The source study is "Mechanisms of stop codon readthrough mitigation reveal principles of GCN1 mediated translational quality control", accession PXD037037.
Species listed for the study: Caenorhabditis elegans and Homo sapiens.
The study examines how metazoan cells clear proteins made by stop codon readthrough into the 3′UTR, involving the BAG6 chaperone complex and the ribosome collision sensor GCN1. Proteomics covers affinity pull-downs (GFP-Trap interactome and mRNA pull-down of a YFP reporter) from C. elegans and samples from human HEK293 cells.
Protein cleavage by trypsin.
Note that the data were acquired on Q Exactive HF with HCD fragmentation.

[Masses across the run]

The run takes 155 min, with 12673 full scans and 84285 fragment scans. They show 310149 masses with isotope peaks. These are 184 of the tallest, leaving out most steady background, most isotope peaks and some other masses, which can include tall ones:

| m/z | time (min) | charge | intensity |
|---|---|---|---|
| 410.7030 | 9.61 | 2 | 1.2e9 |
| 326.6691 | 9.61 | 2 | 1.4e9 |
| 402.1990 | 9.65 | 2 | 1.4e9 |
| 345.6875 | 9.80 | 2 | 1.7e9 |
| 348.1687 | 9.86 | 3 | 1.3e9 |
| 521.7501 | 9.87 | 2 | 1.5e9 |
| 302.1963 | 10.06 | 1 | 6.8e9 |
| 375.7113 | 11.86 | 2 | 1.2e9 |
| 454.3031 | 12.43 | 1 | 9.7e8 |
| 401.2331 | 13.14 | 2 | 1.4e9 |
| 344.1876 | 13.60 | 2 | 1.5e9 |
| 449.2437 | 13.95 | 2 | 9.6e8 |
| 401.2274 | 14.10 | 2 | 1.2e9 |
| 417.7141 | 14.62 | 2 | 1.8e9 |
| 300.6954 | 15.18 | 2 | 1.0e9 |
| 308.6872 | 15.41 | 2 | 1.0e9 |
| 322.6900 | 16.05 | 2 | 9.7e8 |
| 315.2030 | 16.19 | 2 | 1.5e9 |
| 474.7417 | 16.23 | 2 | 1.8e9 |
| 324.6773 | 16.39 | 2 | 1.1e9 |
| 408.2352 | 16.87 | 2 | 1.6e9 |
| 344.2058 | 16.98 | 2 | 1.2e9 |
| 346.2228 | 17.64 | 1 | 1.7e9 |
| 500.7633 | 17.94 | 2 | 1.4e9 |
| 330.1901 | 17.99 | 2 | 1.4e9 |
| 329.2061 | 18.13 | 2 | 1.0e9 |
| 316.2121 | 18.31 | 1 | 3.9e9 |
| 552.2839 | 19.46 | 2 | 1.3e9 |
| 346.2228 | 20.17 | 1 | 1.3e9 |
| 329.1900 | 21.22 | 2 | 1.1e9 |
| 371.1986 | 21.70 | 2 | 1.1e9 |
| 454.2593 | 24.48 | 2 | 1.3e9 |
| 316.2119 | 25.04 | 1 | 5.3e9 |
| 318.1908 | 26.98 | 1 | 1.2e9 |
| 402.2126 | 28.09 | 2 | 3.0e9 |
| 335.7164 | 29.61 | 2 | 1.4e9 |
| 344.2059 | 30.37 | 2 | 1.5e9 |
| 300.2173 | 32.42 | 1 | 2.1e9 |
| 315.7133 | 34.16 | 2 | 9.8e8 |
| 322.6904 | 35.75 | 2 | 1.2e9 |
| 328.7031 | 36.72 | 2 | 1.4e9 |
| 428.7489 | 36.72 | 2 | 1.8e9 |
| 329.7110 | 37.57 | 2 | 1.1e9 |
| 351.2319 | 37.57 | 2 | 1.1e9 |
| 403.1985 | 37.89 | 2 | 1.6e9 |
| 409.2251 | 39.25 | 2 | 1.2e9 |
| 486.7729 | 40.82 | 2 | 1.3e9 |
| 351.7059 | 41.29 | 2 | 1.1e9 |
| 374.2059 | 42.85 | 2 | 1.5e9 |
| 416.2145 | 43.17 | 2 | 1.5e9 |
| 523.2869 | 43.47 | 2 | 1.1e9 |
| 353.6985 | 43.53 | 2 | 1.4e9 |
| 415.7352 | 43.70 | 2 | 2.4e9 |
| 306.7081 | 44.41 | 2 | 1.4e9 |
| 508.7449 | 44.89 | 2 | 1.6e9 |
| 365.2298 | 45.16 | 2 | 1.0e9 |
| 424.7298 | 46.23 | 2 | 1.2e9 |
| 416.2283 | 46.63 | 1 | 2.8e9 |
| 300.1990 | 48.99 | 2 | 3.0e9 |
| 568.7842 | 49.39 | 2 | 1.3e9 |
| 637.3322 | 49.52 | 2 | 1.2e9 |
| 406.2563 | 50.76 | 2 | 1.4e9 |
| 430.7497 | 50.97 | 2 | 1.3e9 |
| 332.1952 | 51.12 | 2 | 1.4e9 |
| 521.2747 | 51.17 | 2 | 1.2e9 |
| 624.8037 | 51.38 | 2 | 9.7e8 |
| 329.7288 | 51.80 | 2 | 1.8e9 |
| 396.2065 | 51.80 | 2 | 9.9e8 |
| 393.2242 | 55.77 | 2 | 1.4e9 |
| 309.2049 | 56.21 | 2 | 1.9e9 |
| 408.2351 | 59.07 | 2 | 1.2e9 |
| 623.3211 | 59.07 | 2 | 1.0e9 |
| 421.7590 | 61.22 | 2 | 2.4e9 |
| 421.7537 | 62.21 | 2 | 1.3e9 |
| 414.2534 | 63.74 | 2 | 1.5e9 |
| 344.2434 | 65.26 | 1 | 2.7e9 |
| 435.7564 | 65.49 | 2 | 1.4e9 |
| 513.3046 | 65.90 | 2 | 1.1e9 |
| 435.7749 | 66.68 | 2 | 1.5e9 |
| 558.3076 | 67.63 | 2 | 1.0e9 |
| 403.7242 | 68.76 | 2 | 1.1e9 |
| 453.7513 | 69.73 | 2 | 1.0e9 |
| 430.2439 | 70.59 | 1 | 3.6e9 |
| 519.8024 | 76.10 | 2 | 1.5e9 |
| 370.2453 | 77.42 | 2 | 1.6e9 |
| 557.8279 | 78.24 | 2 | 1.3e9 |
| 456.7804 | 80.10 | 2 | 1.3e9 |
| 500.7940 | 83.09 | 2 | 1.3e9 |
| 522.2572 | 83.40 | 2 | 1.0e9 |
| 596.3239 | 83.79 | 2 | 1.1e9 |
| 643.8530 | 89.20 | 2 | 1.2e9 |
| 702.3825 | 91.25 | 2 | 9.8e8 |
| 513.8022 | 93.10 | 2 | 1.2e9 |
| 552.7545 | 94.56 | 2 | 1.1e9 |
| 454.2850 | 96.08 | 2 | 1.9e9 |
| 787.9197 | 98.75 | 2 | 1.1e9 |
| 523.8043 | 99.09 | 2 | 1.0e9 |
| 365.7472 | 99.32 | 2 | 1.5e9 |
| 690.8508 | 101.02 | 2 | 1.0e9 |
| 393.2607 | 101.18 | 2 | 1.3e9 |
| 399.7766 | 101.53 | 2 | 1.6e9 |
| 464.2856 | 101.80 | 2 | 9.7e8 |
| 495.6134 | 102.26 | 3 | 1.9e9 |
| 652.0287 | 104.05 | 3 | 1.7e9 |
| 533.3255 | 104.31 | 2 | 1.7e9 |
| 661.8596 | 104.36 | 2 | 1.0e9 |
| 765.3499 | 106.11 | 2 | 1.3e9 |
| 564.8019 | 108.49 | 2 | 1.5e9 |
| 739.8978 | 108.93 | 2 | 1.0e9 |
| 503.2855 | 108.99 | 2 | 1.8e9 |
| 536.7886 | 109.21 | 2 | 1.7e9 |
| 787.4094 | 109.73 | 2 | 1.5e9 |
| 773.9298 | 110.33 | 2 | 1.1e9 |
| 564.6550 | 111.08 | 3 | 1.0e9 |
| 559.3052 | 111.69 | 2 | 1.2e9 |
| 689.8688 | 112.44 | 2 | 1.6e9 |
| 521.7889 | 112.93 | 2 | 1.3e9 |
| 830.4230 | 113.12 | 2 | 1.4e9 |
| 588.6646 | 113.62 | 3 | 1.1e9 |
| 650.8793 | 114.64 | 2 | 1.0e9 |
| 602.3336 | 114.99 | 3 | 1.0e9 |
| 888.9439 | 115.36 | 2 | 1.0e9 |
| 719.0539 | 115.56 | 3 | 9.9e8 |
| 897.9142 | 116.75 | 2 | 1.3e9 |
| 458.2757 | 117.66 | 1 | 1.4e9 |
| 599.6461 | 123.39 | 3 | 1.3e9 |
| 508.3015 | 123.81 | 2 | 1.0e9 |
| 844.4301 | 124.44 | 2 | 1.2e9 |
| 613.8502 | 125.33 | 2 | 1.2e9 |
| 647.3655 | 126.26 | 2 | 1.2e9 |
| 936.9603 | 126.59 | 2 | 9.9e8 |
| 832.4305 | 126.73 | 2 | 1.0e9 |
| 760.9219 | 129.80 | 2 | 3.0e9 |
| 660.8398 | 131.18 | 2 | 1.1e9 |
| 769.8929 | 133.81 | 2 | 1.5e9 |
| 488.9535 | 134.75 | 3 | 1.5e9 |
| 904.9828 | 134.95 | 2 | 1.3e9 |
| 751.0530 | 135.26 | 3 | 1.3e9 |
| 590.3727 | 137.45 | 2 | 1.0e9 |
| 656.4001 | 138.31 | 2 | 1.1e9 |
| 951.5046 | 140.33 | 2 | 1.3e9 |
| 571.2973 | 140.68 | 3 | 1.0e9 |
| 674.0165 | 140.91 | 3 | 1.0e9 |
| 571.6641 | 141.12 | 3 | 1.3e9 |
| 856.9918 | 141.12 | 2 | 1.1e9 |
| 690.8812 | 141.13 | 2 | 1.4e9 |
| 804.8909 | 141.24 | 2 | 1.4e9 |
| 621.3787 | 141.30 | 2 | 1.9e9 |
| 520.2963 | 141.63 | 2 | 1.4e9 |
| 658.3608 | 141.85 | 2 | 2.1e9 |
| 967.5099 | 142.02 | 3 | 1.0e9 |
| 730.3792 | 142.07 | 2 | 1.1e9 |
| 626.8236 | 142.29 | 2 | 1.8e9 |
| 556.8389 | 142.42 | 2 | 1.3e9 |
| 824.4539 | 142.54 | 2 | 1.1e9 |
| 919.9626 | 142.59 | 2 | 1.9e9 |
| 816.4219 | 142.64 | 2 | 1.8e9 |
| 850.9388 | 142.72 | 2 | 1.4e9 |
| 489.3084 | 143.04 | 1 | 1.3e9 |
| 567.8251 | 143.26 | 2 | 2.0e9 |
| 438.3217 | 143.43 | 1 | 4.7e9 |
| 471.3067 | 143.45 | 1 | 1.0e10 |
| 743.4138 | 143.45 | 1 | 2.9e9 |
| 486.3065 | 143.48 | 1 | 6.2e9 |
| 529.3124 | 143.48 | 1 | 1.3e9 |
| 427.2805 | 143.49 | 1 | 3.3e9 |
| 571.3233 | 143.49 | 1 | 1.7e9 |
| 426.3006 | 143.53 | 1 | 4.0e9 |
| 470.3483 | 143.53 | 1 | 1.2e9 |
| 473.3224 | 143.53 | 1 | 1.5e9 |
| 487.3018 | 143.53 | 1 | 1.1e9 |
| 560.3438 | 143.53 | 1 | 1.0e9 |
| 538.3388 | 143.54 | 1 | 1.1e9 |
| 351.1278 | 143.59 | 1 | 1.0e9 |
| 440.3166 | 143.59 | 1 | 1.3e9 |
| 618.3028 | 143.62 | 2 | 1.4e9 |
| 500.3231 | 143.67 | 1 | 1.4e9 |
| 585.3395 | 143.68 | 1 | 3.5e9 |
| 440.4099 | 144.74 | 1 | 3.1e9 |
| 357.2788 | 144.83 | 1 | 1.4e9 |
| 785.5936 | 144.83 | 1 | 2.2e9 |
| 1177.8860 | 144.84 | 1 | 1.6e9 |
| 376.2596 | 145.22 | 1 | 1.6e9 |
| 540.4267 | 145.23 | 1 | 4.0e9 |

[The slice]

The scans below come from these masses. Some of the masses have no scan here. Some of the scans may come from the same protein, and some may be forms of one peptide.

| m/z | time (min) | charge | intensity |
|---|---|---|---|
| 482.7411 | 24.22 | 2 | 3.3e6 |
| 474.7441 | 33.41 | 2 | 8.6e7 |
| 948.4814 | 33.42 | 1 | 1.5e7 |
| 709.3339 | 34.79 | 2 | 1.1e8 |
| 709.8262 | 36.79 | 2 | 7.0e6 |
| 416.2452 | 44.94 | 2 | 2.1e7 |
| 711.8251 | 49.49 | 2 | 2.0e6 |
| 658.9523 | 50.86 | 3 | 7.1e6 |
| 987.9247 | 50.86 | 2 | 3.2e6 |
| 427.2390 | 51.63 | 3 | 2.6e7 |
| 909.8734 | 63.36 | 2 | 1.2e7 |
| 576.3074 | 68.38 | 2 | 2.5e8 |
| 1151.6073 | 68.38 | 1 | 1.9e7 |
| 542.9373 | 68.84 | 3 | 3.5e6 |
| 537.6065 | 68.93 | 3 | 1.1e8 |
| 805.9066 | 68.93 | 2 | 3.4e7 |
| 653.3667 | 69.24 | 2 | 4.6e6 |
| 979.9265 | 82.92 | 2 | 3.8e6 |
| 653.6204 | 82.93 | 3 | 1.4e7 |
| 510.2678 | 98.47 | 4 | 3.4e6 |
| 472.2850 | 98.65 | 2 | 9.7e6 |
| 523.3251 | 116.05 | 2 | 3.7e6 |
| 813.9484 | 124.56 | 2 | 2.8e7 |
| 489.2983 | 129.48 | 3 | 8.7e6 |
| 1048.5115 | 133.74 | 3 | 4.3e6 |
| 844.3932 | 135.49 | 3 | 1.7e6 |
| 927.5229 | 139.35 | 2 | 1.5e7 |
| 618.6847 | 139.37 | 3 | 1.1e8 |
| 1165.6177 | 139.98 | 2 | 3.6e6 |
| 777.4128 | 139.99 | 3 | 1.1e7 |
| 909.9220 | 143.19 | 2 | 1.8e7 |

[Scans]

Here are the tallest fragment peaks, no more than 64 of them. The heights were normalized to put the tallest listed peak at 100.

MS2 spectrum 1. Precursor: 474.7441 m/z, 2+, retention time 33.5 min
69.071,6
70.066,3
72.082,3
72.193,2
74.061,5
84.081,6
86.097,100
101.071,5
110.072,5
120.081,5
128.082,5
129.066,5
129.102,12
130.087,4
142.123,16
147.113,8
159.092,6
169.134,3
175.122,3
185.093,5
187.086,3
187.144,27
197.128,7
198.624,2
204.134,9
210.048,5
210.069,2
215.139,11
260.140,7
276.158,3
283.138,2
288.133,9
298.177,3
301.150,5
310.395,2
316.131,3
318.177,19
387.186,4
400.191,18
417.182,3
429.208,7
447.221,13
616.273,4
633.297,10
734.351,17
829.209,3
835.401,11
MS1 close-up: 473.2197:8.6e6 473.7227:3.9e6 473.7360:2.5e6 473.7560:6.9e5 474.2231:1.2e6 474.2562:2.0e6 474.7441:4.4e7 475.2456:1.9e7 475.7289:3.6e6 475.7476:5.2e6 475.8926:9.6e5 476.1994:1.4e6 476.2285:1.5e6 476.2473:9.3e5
Peak identities:
immonium T	74.061
immonium K-NH3	84.081
immonium L/I	86.097
y1-H2O	129.102
y1-NH3	130.087
y1	147.113
immonium W	159.092
a2	187.144
b2-H2O	197.128
y2	204.134
b2	215.139
int. TW-CO	260.140
int. TW	288.133
b3-H2O	298.177
y3-NH3	301.150
int. WE	316.131
y3	318.177
y4-H2O	429.208
y4	447.221
y5-NH3	616.273
y5	633.297
y6	734.351
y7	835.401
Peptide matches:
  ITTWENGK	99%
From: ATP synthase subunit epsilon, mitochondrial (hpo-18, O16298)

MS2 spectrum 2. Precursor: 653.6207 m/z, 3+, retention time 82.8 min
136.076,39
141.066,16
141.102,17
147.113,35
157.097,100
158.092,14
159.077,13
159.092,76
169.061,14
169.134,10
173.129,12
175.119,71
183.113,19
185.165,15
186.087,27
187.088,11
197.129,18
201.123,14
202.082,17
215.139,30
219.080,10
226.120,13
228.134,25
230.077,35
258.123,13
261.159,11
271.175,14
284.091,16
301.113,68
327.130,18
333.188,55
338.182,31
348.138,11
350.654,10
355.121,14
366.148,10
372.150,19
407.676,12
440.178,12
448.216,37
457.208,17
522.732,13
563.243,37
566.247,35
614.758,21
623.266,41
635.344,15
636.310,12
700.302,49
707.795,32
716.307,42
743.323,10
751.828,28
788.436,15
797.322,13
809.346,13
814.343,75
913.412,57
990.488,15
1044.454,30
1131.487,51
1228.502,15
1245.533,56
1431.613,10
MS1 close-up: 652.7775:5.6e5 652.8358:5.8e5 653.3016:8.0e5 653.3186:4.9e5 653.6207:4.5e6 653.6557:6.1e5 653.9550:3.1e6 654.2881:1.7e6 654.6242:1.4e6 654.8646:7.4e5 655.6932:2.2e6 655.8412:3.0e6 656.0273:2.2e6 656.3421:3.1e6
Peak identities:
int. SA-H2O	141.066
b2	157.097
y1-NH3	158.092
int. SA	159.077
immonium W	159.092
y1	175.119
int. AN	186.087
int. NS	202.082
int. SM	219.080
b3	228.134
int. ND	230.077
int. AW	258.123
int. AND	301.113
y3	333.188
y6^2	350.654
int. ANDA	372.150
y7^2	407.676
b5-NH3	440.178
y4	448.216
b5	457.208
y9^2	522.732
y5	563.243
y10^2	566.247
y11-NH3^2	614.758
y11^2	623.266
y6	700.302
y12-NH3^2	707.795
y12^2	716.307
y13^2	751.828
y7-NH3	797.322
y14^2	809.346
y7	814.343
y8	913.412
y9	1044.454
y10	1131.487
y11-NH3	1228.502
y11	1245.533
y12	1431.613
Peptide matches:
  GVANDAWNSMVNHDDSAR	99%
From: Putative cuticle collagen 80 (col-80, Q09456)

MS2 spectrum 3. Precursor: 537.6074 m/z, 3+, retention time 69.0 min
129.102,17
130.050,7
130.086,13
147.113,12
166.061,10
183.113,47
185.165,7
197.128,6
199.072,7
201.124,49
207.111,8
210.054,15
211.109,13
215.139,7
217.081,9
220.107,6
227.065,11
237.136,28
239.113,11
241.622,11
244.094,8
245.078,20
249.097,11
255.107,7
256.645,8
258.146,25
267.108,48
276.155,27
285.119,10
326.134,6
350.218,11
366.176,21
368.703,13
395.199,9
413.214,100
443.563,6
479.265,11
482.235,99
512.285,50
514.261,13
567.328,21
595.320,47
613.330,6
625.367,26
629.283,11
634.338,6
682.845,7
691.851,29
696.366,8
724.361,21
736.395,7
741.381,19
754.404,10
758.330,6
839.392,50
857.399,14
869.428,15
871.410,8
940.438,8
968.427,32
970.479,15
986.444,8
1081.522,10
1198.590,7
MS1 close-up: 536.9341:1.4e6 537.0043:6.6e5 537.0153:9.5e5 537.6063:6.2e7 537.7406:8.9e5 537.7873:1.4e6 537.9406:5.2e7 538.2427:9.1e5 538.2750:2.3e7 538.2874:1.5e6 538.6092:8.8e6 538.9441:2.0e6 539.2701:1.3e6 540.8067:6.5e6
Peak identities:
y1-H2O	129.102
y1-NH3	130.086
y1	147.113
a2	201.124
y3^2	207.111
b2-H2O	211.109
int. ED-CO	217.081
int. ED-H2O	227.065
int. VH	237.136
int. HE-CO	239.113
b4-H2O^2	241.622
int. ED	245.078
int. HE-H2O	249.097
y4^2	256.645
y2-H2O	258.146
int. HE	267.108
y2	276.155
b3-H2O	326.134
int. LVH	350.218
int. VHE	366.176
y6-H2O^2	368.703
y3-H2O	395.199
y3	413.214
int. ELVH	479.265
b4-H2O	482.235
y4	512.285
int. DRLE	514.261
b5-H2O	595.320
b5	613.330
y5	625.367
y10^2	634.338
y11-H2O^2	682.845
y11^2	691.851
b6-H2O	724.361
y6-H2O	736.395
y12^2	741.381
y6	754.404
b7-H2O	839.392
b7	857.399
y7	869.428
b8-H2O	968.427
b8	986.444
b9-H2O	1081.522
b10	1198.590
Peptide matches:
  EVDRLEDELVHEK	99%
From: Tropomyosin isoforms a/b/d/f (lev-11, Q22866)

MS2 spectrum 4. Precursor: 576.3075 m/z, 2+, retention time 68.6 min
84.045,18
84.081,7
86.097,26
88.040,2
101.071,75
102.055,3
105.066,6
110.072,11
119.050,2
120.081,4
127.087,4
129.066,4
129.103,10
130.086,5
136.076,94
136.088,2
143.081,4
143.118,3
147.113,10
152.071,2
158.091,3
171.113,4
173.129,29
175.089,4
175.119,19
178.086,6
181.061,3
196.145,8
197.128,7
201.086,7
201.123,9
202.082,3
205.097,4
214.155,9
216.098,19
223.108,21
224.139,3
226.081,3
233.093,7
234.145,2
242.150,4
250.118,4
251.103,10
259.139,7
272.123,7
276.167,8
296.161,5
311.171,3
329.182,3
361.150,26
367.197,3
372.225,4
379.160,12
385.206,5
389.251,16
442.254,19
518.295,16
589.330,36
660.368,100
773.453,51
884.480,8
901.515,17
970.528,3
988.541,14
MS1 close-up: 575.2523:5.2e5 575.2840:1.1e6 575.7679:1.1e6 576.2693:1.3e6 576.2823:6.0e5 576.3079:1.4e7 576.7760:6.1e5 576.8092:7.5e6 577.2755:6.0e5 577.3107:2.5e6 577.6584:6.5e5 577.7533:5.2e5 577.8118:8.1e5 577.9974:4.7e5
Peak identities:
immonium E-H2O	84.045
immonium L/I	86.097
immonium Q	101.071
immonium E	102.055
immonium Y	136.076
int. AA	143.081
y1-NH3	158.091
y1	175.119
int. AE	201.086
int. QI-CO	214.155
int. SQ	216.098
a2	223.108
b2-H2O	233.093
int. QI	242.150
b2	251.103
y2-NH3	259.139
int. AAE	272.123
y2	276.167
int. SQI-H2O	311.171
int. SQI	329.182
b3-H2O	361.150
y3-NH3	372.225
b3	379.160
int. IAAE	385.206
y3	389.251
y8-H2O^2	442.254
y4	518.295
y5	589.330
y6	660.368
y7	773.453
y8-NH3	884.480
y8	901.515
y9-H2O	970.528
y9	988.541
Peptide matches:
  YSQIAAEITR	99%
From: ATP synthase subunit epsilon, mitochondrial (hpo-18, O16298)

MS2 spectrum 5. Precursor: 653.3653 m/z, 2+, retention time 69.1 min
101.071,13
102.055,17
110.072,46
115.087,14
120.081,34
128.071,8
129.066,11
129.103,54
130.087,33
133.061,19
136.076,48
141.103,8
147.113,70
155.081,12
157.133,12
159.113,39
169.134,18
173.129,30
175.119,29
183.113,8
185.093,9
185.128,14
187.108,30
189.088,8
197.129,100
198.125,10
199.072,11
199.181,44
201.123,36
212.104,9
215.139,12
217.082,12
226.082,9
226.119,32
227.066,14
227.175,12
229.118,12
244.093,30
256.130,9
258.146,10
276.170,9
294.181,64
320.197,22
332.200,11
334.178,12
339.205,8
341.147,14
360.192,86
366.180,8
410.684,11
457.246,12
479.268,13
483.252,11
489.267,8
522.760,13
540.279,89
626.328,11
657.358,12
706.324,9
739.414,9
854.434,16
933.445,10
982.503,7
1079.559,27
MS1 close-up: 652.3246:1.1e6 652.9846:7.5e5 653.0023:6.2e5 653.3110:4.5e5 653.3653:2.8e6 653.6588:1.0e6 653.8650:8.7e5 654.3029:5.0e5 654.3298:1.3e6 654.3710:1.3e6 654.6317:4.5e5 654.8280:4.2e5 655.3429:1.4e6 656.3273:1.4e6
Peak identities:
immonium Q	101.071
immonium H	110.072
y1-H2O	129.103
y1-NH3	130.087
y1	147.113
a2	199.181
b2	227.175
int. LPQ	339.205
int. PQD	341.147
int. DLH	366.180
y4	489.267
y9^2	540.279
y5	626.328
y6	739.414
y7	854.434
y8	982.503
y9	1079.559
Peptide matches:
  ILPQDLHDNLK	99%
From: ATP-dependent RNA helicase glh-4 (glh-4, O76743)

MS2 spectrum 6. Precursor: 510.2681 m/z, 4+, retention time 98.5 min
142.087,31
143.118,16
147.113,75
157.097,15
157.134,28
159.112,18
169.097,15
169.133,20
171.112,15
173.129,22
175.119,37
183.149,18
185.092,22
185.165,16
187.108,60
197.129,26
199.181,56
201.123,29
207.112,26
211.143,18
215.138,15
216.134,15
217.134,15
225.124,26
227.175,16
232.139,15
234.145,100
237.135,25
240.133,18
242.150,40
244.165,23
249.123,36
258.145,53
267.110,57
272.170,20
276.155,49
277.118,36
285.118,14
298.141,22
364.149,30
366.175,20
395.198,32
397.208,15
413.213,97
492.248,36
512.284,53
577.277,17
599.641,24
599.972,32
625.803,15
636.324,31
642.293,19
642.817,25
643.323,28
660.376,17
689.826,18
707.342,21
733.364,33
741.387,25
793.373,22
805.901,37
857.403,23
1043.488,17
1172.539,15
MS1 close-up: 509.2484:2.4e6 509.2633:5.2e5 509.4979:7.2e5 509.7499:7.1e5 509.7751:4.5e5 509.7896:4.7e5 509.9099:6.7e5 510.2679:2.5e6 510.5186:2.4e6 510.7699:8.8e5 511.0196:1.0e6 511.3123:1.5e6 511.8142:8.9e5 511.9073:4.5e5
Against scan 3, the neutral mass is about 427.24 Da heavier. The peaks in common include scan 3's y1, y2, y3, y3^2, y4 and y12^2.
Peak identities:
y1	147.113
y3^2	207.112
b2-NH3	225.124
b2	242.150
y2-H2O	258.145
y2	276.155
int. VHE	366.175
y3-H2O	395.198
y3	413.213
y4	512.284
y14^3	599.641
y14^3 13C	599.972
b10^2	642.817
b10^2 13C	643.323
b11^2	707.342
y12^2	741.387
y13^2	805.901
Peptide matches:
  LQK[Carboxymethyl]EVDRLEDELVHEK	75%
From: Tropomyosin isoforms a/b/d/f (lev-11, Q22866), if the peptide is right

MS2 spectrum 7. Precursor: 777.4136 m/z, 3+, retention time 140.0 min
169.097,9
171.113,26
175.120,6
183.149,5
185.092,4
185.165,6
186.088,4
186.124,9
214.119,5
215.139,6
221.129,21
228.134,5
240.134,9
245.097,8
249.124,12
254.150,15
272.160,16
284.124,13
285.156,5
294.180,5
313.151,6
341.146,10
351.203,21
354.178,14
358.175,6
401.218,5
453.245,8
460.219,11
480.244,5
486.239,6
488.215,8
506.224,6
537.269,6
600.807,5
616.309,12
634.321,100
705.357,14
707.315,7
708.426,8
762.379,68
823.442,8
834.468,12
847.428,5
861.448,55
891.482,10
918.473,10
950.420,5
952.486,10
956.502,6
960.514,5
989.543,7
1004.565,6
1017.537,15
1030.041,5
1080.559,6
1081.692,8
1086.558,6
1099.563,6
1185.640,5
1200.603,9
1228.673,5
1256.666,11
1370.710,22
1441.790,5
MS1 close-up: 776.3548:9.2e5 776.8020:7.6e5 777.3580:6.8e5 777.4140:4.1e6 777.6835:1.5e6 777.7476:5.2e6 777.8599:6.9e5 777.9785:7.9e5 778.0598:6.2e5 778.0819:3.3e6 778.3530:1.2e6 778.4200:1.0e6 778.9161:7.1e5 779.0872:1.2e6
Peak identities:
int. PA	169.097
b2	171.113
int. AN	186.088
int. NV-CO	186.124
int. NV	214.119
int. IT	215.139
int. TF-CO	221.129
int. VGA	228.134
int. PAA	240.134
int. TF	249.124
b3-H2O	254.150
b3	272.160
int. PGE	284.124
int. ANV	285.156
y2	294.180
int. PGEG	341.146
y3	351.203
int. PAAN	354.178
b4-H2O	401.218
int. PAANV	453.245
y4	480.244
int. PGEGF	488.215
y5	537.269
y6-H2O	616.309
y6	634.321
y7	705.357
y17^2	834.468
y9	861.448
b8	918.473
y19^2	956.502
y10	960.514
a9	989.543
b9	1017.537
y20^2	1030.041
y21^2	1080.559
b11	1185.640
a12	1228.673
b12	1256.666
b13	1370.710
Peptide matches:
  GITFEDVRVPAANVVGAPGEGFK	99%
From: Medium-chain specific acyl-CoA dehydrogenase, mitochondrial (acdh-7, Q22781)

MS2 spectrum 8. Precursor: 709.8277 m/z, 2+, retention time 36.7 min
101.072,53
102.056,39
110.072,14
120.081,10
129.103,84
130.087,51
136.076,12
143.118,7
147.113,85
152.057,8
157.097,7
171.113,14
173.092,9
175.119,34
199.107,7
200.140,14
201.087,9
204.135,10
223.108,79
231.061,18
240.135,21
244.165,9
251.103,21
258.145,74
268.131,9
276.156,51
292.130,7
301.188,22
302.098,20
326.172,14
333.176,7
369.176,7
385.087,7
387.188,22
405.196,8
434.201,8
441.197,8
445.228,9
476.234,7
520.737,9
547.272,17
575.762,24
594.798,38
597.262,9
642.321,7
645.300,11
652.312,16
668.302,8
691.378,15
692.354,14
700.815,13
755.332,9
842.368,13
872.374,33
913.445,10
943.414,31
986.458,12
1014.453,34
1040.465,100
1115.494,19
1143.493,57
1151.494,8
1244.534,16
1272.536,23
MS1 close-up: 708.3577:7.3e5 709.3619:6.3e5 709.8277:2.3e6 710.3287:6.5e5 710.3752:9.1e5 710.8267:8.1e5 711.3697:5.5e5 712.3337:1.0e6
Peak identities:
immonium E	102.056
y1-H2O	129.103
y1-NH3	130.087
y1	147.113
int. AE-CO	173.092
int. AE	201.087
b2	231.061
y2-H2O	258.145
y2	276.156
b3	302.098
y3-H2O	387.188
y3	405.196
y8^2	445.228
y4	476.234
y5	547.272
y11^2	594.798
y12^2	652.312
b6-H2O	668.302
parent-H2O^2	700.815
b8	872.374
b9	943.414
y9-H2O	986.458
b10	1014.453
a11	1115.494
b11	1143.493
a12	1244.534
b12	1272.536
Peptide matches:
  DN[Deamidated]ALDRADAAEEK	99%
From: Tropomyosin isoforms a/b/d/f (lev-11, Q22866)

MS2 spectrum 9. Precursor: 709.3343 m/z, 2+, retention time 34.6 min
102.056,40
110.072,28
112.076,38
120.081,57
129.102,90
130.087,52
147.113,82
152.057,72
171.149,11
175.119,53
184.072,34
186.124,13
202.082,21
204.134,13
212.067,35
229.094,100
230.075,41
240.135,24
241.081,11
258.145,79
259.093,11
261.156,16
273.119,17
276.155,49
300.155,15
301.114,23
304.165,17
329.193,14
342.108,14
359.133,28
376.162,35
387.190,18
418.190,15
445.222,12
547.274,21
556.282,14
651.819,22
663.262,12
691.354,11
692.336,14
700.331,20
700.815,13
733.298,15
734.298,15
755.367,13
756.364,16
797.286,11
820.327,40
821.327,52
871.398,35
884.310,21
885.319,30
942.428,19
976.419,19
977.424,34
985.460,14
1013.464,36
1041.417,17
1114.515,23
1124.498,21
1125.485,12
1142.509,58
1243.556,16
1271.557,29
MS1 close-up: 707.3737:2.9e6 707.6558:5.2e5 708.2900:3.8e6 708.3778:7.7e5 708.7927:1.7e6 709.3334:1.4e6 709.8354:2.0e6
Relative to scan 8, this peptide measures about 0.99 Da lighter. The peaks in common include scan 8's y1, y2, y5 and y8^2. Shifted by that mass: that scan's b2 to 230.075, b3 to 301.114, b8 to 871.398, b9 to 942.428, b10 to 1013.464.
Peak identities:
immonium E	102.056
y1-H2O	129.102
y1-NH3	130.087
y1	147.113
a2	202.082
b2-H2O	212.067
b2	230.075
y2-H2O	258.145
a3	273.119
y2	276.155
int. ALD	300.155
b3	301.114
y3-H2O	387.190
y8^2	445.222
y5	547.274
y12^2	651.819
parent-H2O^2	700.331
parent-NH3^2	700.815
b7	756.364
b8	871.398
b9	942.428
b10	1013.464
a11	1114.515
b11-H2O	1124.498
b11-NH3	1125.485
b11	1142.509
a12	1243.556
b12	1271.557
Peptide matches:
  DNALDRADAAEEK	99%
From: Tropomyosin isoforms a/b/d/f (lev-11, Q22866)

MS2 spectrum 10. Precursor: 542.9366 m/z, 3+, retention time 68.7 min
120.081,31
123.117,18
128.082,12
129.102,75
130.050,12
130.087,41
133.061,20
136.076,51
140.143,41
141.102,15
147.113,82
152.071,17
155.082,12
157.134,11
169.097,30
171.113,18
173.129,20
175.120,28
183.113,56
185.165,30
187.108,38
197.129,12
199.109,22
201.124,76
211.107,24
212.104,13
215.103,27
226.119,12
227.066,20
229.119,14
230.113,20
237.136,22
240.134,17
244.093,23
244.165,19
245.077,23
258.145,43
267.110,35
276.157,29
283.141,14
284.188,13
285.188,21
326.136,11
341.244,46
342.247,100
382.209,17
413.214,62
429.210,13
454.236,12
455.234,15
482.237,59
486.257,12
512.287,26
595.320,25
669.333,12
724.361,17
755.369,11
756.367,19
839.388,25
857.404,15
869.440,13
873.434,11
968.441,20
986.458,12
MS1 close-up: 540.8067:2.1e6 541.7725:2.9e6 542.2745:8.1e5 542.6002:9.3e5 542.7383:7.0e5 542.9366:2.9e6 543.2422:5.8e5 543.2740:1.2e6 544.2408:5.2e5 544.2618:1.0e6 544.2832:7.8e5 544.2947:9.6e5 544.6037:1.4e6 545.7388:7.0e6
Peak identities: none made
Peptide matches: no reliable match

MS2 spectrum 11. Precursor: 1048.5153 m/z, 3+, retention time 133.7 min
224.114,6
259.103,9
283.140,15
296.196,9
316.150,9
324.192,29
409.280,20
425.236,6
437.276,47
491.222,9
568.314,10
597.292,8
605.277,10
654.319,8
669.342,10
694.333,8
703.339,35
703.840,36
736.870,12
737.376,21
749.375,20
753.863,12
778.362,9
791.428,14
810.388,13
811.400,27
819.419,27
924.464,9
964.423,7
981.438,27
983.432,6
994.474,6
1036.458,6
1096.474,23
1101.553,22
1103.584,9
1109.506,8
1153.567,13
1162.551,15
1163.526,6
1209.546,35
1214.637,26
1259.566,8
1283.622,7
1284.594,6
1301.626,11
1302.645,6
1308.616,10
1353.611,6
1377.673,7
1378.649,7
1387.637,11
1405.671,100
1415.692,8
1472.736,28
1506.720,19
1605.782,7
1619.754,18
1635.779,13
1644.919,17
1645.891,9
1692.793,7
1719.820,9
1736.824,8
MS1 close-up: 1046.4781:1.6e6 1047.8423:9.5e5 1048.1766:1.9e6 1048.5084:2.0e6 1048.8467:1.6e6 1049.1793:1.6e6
Peak identities: none made
Peptide matches: none found

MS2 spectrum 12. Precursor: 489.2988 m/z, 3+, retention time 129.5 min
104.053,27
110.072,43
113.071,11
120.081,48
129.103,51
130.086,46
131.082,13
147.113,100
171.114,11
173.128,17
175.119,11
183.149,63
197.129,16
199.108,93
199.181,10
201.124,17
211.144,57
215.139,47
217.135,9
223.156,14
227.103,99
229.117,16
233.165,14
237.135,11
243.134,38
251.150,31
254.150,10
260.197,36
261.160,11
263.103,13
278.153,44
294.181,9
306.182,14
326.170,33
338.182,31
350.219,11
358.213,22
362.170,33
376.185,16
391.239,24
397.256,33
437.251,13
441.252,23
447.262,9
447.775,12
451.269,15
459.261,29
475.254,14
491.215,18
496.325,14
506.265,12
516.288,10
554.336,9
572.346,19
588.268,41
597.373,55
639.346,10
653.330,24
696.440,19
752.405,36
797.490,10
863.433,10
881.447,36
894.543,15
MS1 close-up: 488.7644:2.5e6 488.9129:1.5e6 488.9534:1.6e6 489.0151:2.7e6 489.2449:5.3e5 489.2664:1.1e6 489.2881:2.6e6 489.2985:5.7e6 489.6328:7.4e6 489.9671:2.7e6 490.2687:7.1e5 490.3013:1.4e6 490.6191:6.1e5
Peak identities:
immonium H	110.072
immonium F	120.081
y1-H2O	129.103
y1-NH3	130.086
y1	147.113
a2	183.149
b2	211.144
y2	260.197
int. TVH	338.182
int. VHI	350.219
int. PLF	358.213
y3	397.256
int. VTVH	437.251
y8^2	447.775
int. TVHI	451.269
int. PLFT	459.261
y4	496.325
b5-H2O	554.336
b5	572.346
y5	597.373
y6	696.440
y7	797.490
y8	894.543
Peptide matches:
  IPLFTPTVTVHIK	99%
From: Nucleolar protein 6 (nol-6, Q95XY4)

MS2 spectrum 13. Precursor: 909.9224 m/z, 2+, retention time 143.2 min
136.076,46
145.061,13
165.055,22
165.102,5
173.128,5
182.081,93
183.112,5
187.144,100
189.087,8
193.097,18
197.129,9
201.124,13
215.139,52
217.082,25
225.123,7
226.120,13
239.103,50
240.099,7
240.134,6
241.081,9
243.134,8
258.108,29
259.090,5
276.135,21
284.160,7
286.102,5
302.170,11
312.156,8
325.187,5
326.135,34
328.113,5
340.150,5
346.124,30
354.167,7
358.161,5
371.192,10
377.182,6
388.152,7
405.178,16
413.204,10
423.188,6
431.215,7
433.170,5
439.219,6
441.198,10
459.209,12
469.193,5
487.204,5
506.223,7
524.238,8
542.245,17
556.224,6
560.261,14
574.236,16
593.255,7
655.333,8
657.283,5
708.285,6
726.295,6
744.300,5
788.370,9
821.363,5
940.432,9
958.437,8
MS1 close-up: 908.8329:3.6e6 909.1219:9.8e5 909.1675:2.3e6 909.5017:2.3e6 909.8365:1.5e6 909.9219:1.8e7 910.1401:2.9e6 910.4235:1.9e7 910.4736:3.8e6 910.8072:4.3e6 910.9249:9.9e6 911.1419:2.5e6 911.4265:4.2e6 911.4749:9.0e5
Peak identities:
immonium Y	136.076
int. SG	145.061
int. IS-CO	173.128
y1	182.081
int. IS-H2O	183.112
a2	187.144
int. ST	189.087
b2-H2O	197.129
int. IS	201.124
b2	215.139
int. SE	217.082
int. EL-H2O	225.123
y2	239.103
int. QE-H2O	240.099
int. EE-H2O	241.081
int. EL	243.134
int. QE	258.108
int. EE	259.090
int. FQ	276.135
b3-H2O	284.160
b3	302.170
y3	326.135
int. SEE-H2O	328.113
int. ELD-H2O	340.150
int. SEE	346.124
int. ELD	358.161
int. QEL	371.192
int. TFQ	377.182
int. FQE	405.178
b4-H2O	413.204
b4	431.215
y4	439.219
int. ISEE	459.209
int. EELD	487.204
int. TFQE	506.223
b5-H2O	542.245
b5	560.261
b6-H2O	655.333
b7	788.370
b9-H2O	958.437
Peptide matches:
  TISEELDSTFQELSGY	99%
From: Tropomyosin isoforms a/b/d/f (lev-11, Q22866)

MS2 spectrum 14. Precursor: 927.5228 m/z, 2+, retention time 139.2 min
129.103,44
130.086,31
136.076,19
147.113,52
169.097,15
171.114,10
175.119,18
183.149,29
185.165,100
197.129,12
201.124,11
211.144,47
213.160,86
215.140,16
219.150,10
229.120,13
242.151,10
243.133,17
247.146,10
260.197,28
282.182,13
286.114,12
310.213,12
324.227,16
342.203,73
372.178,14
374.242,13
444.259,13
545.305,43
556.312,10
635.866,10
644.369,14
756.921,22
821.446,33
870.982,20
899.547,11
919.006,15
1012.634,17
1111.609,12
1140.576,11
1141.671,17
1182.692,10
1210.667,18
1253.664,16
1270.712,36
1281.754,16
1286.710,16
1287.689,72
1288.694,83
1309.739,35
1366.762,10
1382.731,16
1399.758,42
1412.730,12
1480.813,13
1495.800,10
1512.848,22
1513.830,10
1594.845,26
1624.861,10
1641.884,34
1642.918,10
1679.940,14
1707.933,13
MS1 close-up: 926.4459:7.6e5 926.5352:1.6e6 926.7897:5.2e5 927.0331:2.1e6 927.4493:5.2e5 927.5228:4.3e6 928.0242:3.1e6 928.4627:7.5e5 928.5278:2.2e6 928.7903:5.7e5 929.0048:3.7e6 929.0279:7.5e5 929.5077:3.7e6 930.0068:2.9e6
Peak identities:
y1-H2O	129.103
y1-NH3	130.086
y1	147.113
a2	185.165
int. VE-CO	201.124
b2	213.160
int. EL-CO	215.140
int. VE	229.120
int. EL	243.133
y2	260.197
int. GNN	286.114
b3	342.203
int. ELE	372.178
y3	374.242
y5	545.305
b9^2	556.312
y11^2	635.866
y6	644.369
y13^2	756.921
y14^2	821.446
y15^2	870.982
y8	899.547
parent-NH3^2	919.006
y9	1012.634
b9	1111.609
y10	1141.671
b10	1210.667
y11	1270.712
b11	1309.739
b12	1366.762
y12-NH3	1382.731
y12	1399.758
b13	1480.813
y13-NH3	1495.800
y13	1512.848
b14	1594.845
y14-NH3	1624.861
y14	1641.884
a15	1679.940
b15	1707.933
Peptide matches:
  IVELEEELRVVGNNLK	99%
From: Tropomyosin isoforms a/b/d/f (lev-11, Q22866)

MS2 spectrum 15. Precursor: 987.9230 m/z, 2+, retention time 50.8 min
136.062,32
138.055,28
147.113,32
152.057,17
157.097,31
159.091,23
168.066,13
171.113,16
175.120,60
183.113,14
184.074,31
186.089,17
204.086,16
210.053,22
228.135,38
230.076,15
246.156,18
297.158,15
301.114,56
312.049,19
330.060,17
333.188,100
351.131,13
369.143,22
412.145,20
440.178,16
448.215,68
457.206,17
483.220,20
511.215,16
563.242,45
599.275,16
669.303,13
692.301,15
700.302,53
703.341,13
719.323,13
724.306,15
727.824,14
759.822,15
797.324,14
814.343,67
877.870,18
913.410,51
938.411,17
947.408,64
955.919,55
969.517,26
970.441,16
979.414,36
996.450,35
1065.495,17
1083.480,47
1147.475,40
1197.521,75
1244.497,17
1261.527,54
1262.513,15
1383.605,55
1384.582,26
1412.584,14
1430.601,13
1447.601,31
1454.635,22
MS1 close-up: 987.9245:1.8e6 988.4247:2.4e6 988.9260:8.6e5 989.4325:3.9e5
Against scan 2, this peptide measures about 15.99 Da heavier. Recurring here: that scan's b5, y1, y3, y4, y5, y6, y7 and y8. Moved by the same mass, divided by the ion's charge: that scan's y10 to 1147.475, y11 to 1261.527, y12 to 1447.601, y12^2 to 724.306, y13^2 to 759.822.
Peak identities:
b2	157.097
immonium W	159.091
int. VA	171.113
y1	175.120
int. AN	186.089
b3	228.135
int. ND	230.076
y2	246.156
int. AND	301.114
y3	333.188
b5-NH3	440.178
y4	448.215
b5	457.206
b6-NH3	511.215
y5	563.242
y12-CH4SO^2	692.301
y6	700.302
y12^2	724.306
y13-CH4SO^2	727.824
y13^2	759.822
y7-NH3	797.324
y7	814.343
y8	913.410
parent-CH4SO^2	955.919
parent-NH3^2	979.414
y9-CH4SO	996.450
y10-CH4SO	1083.480
y10	1147.475
y11-CH4SO	1197.521
y11-NH3	1244.497
y11	1261.527
y12-CH4SO	1383.605
b13	1412.584
y12	1447.601
y13-CH4SO	1454.635
Peptide matches:
  GVANDAWNSM[Oxidation]VNHDDSAR	99%
From: Putative cuticle collagen 80 (col-80, Q09456)

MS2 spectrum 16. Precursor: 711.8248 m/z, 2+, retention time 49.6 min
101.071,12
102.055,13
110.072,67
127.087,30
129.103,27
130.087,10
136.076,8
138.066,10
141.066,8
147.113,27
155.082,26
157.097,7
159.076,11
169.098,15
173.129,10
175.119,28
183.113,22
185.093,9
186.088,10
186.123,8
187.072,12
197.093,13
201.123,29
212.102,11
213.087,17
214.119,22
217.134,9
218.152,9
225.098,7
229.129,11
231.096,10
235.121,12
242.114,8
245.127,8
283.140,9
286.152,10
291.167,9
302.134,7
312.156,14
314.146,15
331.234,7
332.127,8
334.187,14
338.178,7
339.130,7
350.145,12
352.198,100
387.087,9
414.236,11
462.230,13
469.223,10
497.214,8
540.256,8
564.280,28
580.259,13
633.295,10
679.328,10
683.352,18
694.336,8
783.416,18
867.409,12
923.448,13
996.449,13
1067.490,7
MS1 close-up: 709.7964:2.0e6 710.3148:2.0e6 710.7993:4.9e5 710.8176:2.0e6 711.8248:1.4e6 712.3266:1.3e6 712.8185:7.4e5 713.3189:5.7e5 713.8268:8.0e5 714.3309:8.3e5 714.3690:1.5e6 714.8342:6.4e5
Peak identities:
immonium E	102.055
a2	127.087
y1-H2O	129.103
y1-NH3	130.087
immonium Y	136.076
y1	147.113
b2	155.082
y2-NH3	201.123
a3	214.119
y2	218.152
b3	242.114
y3	331.234
b4-NH3	339.130
y7	867.409
y8	996.449
y9	1067.490
Peptide matches:
  GPSNAEYDEELAK	99%
From: Protein LTV1 homolog (T23D8.3, O02327)

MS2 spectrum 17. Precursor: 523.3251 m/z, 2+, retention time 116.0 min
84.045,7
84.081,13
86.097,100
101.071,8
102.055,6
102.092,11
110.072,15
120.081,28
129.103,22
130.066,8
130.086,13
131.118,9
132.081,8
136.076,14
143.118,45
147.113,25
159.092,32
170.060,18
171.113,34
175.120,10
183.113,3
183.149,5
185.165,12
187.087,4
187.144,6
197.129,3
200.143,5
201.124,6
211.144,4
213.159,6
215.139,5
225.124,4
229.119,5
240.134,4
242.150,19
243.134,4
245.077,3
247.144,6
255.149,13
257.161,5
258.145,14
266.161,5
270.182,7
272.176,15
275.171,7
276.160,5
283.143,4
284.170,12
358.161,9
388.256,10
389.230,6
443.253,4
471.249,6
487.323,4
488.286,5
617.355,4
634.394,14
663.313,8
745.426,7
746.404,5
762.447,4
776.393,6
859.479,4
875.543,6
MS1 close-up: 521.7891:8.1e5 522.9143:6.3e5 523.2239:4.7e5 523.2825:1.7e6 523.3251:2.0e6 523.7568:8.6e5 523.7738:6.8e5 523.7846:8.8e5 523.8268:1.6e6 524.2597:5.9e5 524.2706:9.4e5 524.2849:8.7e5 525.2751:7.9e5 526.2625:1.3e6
Peak identities:
immonium Q-NH3	84.045
immonium K-NH3	84.081
immonium L/I	86.097
immonium Q	101.071
immonium F	120.081
y1-H2O	129.103
y1-NH3	130.086
a2	143.118
y1	147.113
b2	171.113
int. VL-CO	185.165
int. VL	213.159
int. LQ	242.150
int. FV	247.144
y2-H2O	257.161
y2-NH3	258.145
y2	275.171
y3	388.256
y4	487.323
int. VLQF	488.286
y5	634.394
y6-NH3	745.426
y6	762.447
y7	875.543
Peptide matches:
  AVLQFVLQK	99%
From: Nucleolar protein 6 (nol-6, Q95XY4)

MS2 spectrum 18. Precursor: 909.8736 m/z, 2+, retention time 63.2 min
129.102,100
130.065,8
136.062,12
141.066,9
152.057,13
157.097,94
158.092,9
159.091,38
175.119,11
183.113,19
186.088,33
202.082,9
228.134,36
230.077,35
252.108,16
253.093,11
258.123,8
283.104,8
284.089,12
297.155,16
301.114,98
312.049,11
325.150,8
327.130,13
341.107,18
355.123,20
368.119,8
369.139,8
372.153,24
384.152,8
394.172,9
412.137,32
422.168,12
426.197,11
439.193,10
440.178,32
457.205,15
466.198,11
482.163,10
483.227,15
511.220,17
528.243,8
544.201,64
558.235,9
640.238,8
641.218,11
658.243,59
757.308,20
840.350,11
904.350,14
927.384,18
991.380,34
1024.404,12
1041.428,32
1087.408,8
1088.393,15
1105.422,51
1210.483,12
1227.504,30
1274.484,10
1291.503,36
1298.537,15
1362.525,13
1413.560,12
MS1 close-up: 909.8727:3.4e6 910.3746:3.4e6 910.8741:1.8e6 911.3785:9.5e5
Compared with scan 15, the neutral mass is about 156.10 Da lighter. Recurring here: scan 15's b2, b3 and b5. Shifted by that mass: that scan's y6 to 544.201 (y5 here), y7 to 658.243 (y6 here), y8 to 757.308 (y7 here), y10 to 991.380 (y9 here), y11 to 1105.422 (y10 here).
Peak identities:
a2	129.102
b2	157.097
int. AN-CO	158.092
immonium W	159.091
int. AN	186.088
int. NS	202.082
b3	228.134
int. ND	230.077
int. NH	252.108
int. HD	253.093
int. AW	258.123
int. AND	301.114
b4-NH3	325.150
int. HDD	368.119
int. ANDA	372.153
b5-H2O	439.193
b5-NH3	440.178
b5	457.205
int. NHDD	482.163
b6-NH3	511.220
b6	528.243
y5	544.201
y6-H2O	640.238
y6-NH3	641.218
y6	658.243
y7	757.308
y8-CH4SO	840.350
y8	904.350
y9-CH4SO	927.384
y9	991.380
y10-CH4SO	1041.428
y10-H2O	1087.408
y10-NH3	1088.393
y10	1105.422
y11-CH4SO	1227.504
y11-NH3	1274.484
y11	1291.503
y12-CH4SO	1298.537
y13-CH4SO	1413.560
Peptide matches:
  GVANDAWNSM[Oxidation]VNHDDSA	99%
From: Putative cuticle collagen 80 (col-80, Q09456)

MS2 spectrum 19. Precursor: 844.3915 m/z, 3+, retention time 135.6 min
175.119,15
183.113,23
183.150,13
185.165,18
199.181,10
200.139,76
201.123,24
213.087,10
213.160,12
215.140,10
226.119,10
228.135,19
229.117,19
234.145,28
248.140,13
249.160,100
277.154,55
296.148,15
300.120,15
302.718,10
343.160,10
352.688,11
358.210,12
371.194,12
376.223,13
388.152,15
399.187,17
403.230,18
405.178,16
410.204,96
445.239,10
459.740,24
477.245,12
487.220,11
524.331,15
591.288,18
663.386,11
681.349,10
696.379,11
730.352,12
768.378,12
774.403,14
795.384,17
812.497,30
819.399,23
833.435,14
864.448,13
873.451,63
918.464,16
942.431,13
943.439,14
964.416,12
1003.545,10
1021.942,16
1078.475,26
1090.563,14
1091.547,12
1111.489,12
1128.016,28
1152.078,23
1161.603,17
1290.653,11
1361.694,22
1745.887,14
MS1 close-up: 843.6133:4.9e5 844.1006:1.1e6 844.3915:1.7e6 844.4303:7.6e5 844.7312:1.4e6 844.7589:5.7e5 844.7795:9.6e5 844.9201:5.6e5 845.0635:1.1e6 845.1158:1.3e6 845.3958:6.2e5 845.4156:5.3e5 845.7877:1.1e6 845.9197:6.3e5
Peak identities:
y2	234.145
a2	249.160
b2	277.154
y5^2	296.148
b3-H2O	358.210
b3	376.223
y5	591.288
y7	795.384
b16^2	942.431
y17^2	964.416
y18^2	1021.942
y19^2	1078.475
y10	1111.489
y20^2	1128.016
Peptide matches:
  YIVLDEADRMVDSNDFGEEVSK	90%
From: ATP-dependent RNA helicase glh-4 (glh-4, O76743)

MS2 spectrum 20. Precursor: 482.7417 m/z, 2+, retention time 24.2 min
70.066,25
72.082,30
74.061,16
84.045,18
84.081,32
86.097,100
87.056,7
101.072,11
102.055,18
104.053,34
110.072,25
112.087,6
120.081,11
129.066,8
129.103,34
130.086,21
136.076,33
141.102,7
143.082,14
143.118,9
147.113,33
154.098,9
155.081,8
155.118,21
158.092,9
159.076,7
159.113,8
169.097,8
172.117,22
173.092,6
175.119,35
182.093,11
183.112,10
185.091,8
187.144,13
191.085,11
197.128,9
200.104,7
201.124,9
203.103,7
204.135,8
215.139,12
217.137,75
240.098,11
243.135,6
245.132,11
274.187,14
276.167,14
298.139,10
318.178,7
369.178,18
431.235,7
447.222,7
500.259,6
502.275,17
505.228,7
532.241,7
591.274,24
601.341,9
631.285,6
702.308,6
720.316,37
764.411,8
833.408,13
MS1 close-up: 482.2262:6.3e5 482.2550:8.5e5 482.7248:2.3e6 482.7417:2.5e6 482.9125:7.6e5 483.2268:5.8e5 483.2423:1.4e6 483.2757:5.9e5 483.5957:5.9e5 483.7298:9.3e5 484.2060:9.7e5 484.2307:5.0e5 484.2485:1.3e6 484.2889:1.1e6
Compared with scan 1, the neutral mass is about 16.00 Da heavier. The peaks in common include that scan's b2, y1, y2, y3 and y4.
Peak identities:
immonium T	74.061
immonium E-H2O	84.045
immonium K-NH3	84.081
immonium L/I	86.097
immonium N	87.056
immonium E	102.055
y1-H2O	129.103
y1-NH3	130.086
y1	147.113
a2	187.144
b2-H2O	197.128
y2	204.135
b2	215.139
y3	318.178
y4	447.222
y5-H2O	631.285
Peptide matches:
  ITTW[Oxidation]ENGK	75%
From: ATP synthase subunit epsilon, mitochondrial (hpo-18, O16298), if the peptide is right

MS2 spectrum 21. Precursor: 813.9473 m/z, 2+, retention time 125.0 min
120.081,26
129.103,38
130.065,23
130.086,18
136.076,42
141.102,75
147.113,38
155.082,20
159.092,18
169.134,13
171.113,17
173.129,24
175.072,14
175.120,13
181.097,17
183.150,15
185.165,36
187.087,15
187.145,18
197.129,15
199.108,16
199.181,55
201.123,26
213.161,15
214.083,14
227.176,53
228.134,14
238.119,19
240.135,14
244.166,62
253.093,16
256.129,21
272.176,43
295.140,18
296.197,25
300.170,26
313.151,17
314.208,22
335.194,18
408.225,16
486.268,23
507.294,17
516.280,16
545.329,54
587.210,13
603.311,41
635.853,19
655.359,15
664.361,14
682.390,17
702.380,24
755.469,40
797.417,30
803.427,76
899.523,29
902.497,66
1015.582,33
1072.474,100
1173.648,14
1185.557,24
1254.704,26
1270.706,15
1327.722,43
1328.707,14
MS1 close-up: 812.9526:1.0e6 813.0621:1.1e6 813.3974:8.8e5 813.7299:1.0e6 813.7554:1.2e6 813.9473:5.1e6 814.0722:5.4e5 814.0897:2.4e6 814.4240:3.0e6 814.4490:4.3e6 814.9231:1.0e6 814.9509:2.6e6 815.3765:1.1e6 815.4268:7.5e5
Peak identities: none made
Peptide matches: no confident match

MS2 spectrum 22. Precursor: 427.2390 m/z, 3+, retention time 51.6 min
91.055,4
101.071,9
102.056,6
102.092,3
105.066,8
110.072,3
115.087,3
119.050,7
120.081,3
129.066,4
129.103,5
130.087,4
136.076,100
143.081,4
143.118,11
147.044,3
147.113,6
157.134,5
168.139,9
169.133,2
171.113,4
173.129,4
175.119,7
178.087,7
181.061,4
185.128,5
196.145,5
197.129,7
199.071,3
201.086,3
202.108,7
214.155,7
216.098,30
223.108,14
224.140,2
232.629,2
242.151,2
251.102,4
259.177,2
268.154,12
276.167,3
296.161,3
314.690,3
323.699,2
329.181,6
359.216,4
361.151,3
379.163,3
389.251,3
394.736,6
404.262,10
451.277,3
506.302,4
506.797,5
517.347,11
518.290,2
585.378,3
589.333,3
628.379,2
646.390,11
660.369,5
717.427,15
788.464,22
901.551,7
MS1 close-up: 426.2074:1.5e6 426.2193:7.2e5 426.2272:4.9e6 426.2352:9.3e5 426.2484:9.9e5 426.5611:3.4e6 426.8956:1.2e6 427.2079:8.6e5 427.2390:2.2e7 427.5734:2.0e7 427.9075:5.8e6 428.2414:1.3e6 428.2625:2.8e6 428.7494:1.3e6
Against scan 4, the neutral mass is about 128.09 Da heavier. Recurring here: scan 4's b2 and b3. Shifted by that mass: scan 4's y2 to 404.262 (y3 here), y3 to 517.347 (y4 here), y4 to 646.390 (y5 here), y5 to 717.427 (y6 here), y6 to 788.464 (y7 here).
Peak identities:
immonium Q	101.071
immonium E	102.056
int. AA-CO	115.087
y1-H2O	129.103
y1-NH3	130.087
immonium Y	136.076
int. AA	143.081
y1	147.113
int. IA-CO	157.134
int. IA	185.128
int. AE	201.086
int. QI-CO	214.155
int. SQ	216.098
a2	223.108
int. QI	242.151
b2	251.102
y4^2	259.177
y5-H2O^2	314.690
y5^2	323.699
int. SQI	329.181
y6^2	359.216
b3-H2O	361.151
b3	379.163
y7^2	394.736
y3	404.262
y8^2	451.277
y9-H2O^2	506.302
y9-NH3^2	506.797
y4	517.347
y5-H2O	628.379
y5	646.390
y6	717.427
y7	788.464
y8	901.551
Peptide matches:
  YSQIAAEITRK	99%
From: ATP synthase subunit epsilon, mitochondrial (hpo-18, O16298)

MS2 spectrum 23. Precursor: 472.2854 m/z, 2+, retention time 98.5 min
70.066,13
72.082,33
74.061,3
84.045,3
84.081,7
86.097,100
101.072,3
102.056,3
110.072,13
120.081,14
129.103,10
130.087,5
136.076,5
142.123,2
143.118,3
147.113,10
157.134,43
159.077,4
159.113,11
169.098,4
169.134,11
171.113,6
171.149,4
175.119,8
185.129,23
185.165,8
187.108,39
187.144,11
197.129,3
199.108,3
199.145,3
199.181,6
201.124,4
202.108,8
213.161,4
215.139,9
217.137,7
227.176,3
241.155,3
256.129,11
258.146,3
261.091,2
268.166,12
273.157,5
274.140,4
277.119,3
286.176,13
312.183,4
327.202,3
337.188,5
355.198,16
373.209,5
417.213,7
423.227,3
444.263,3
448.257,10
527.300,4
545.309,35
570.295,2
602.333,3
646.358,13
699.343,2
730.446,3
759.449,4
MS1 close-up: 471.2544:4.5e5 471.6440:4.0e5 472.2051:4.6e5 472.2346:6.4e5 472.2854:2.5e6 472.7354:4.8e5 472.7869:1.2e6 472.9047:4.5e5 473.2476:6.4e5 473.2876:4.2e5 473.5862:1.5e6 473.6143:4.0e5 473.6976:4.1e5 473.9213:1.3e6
Peak identities:
immonium P	70.066
immonium T	74.061
immonium K-NH3	84.081
immonium L/I	86.097
immonium F	120.081
y1-H2O	129.103
y1-NH3	130.087
y1	147.113
a2	157.134
int. TP-CO	171.113
b2	185.129
int. IT-CO	187.144
int. IT-H2O	197.129
int. TP	199.108
int. LI-CO	199.181
int. IT	215.139
int. LI	227.176
y5^2	273.157
y4	448.257
y5	545.309
y6	646.358
y7	759.449
Peptide matches:
  ALITPPGFK	99%
From: Medium-chain acyl-CoA ligase ACSF2, mitochondrial (acs-1, Q9UAV8)

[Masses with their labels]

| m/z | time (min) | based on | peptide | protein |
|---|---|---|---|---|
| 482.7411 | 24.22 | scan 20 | ITTW[Oxidation]ENGK (uncertain) | hpo-18, if the peptide is right |
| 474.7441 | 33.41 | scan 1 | ITTWENGK | hpo-18 |
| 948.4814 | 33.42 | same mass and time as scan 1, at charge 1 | ITTWENGK | hpo-18 |
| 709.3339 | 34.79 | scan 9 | DNALDRADAAEEK | lev-11 |
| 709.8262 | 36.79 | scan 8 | DN[Deamidated]ALDRADAAEEK | lev-11 |
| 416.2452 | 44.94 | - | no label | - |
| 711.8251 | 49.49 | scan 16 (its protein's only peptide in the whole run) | GPSNAEYDEELAK | T23D8.3 (rests on one peptide) |
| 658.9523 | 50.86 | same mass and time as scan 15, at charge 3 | GVANDAWNSM[Oxidation]VNHDDSAR | col-80 |
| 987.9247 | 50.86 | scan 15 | GVANDAWNSM[Oxidation]VNHDDSAR | col-80 |
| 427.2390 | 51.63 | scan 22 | YSQIAAEITRK | hpo-18 |
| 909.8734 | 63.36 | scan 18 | GVANDAWNSM[Oxidation]VNHDDSA | col-80 |
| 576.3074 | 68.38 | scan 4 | YSQIAAEITR | hpo-18 |
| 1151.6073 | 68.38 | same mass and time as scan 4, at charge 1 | YSQIAAEITR | hpo-18 |
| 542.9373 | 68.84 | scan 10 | no label | - |
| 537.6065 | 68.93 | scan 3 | EVDRLEDELVHEK | lev-11 |
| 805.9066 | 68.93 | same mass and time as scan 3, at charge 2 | EVDRLEDELVHEK | lev-11 |
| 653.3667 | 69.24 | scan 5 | ILPQDLHDNLK | glh-4 |
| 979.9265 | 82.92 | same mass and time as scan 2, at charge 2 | GVANDAWNSMVNHDDSAR | col-80 |
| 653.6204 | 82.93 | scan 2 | GVANDAWNSMVNHDDSAR | col-80 |
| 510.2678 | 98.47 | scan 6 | LQK[Carboxymethyl]EVDRLEDELVHEK (uncertain) | lev-11, if the peptide is right |
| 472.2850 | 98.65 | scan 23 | ALITPPGFK | acs-1 |
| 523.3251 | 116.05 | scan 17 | AVLQFVLQK | nol-6 |
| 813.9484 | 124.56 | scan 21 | no label | - |
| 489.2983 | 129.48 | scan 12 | IPLFTPTVTVHIK | nol-6 |
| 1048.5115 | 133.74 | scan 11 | no label | - |
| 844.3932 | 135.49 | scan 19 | YIVLDEADRMVDSNDFGEEVSK | glh-4 |
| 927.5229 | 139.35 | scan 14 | IVELEEELRVVGNNLK | lev-11 |
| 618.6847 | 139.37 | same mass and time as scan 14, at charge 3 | IVELEEELRVVGNNLK | lev-11 |
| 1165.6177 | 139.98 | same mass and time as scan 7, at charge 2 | GITFEDVRVPAANVVGAPGEGFK | acdh-7 |
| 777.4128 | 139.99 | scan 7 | GITFEDVRVPAANVVGAPGEGFK | acdh-7 |
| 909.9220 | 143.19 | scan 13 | TISEELDSTFQELSGY | lev-11 |

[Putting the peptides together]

- Scans 1, 4 and 22: 3 peptides of ATP synthase subunit epsilon, mitochondrial (hpo-18, O16298). These scans cover residues 14-24 and 44-51 of its 54 residues. Scan 20 may belong here too.
- Scans 2, 15 and 18: 2 peptides of Putative cuticle collagen 80 (col-80, Q09456). These scans cover residues 47-64 of its 317 residues.
- Scans 3, 8, 9, 13 and 14: 4 peptides of Tropomyosin isoforms a/b/d/f (lev-11, Q22866). These scans cover residues 16-28, 190-205, 252-264 and 269-284 of its 284 residues. Scan 6 may belong here too.
- Scans 5 and 19: 2 peptides of ATP-dependent RNA helicase glh-4 (glh-4, O76743). These scans cover residues 742-752 and 893-914 of its 1156 residues.
- Scans 12 and 17: 2 peptides of Nucleolar protein 6 (nol-6, Q95XY4). These scans cover residues 516-524 and 624-636 of its 1035 residues.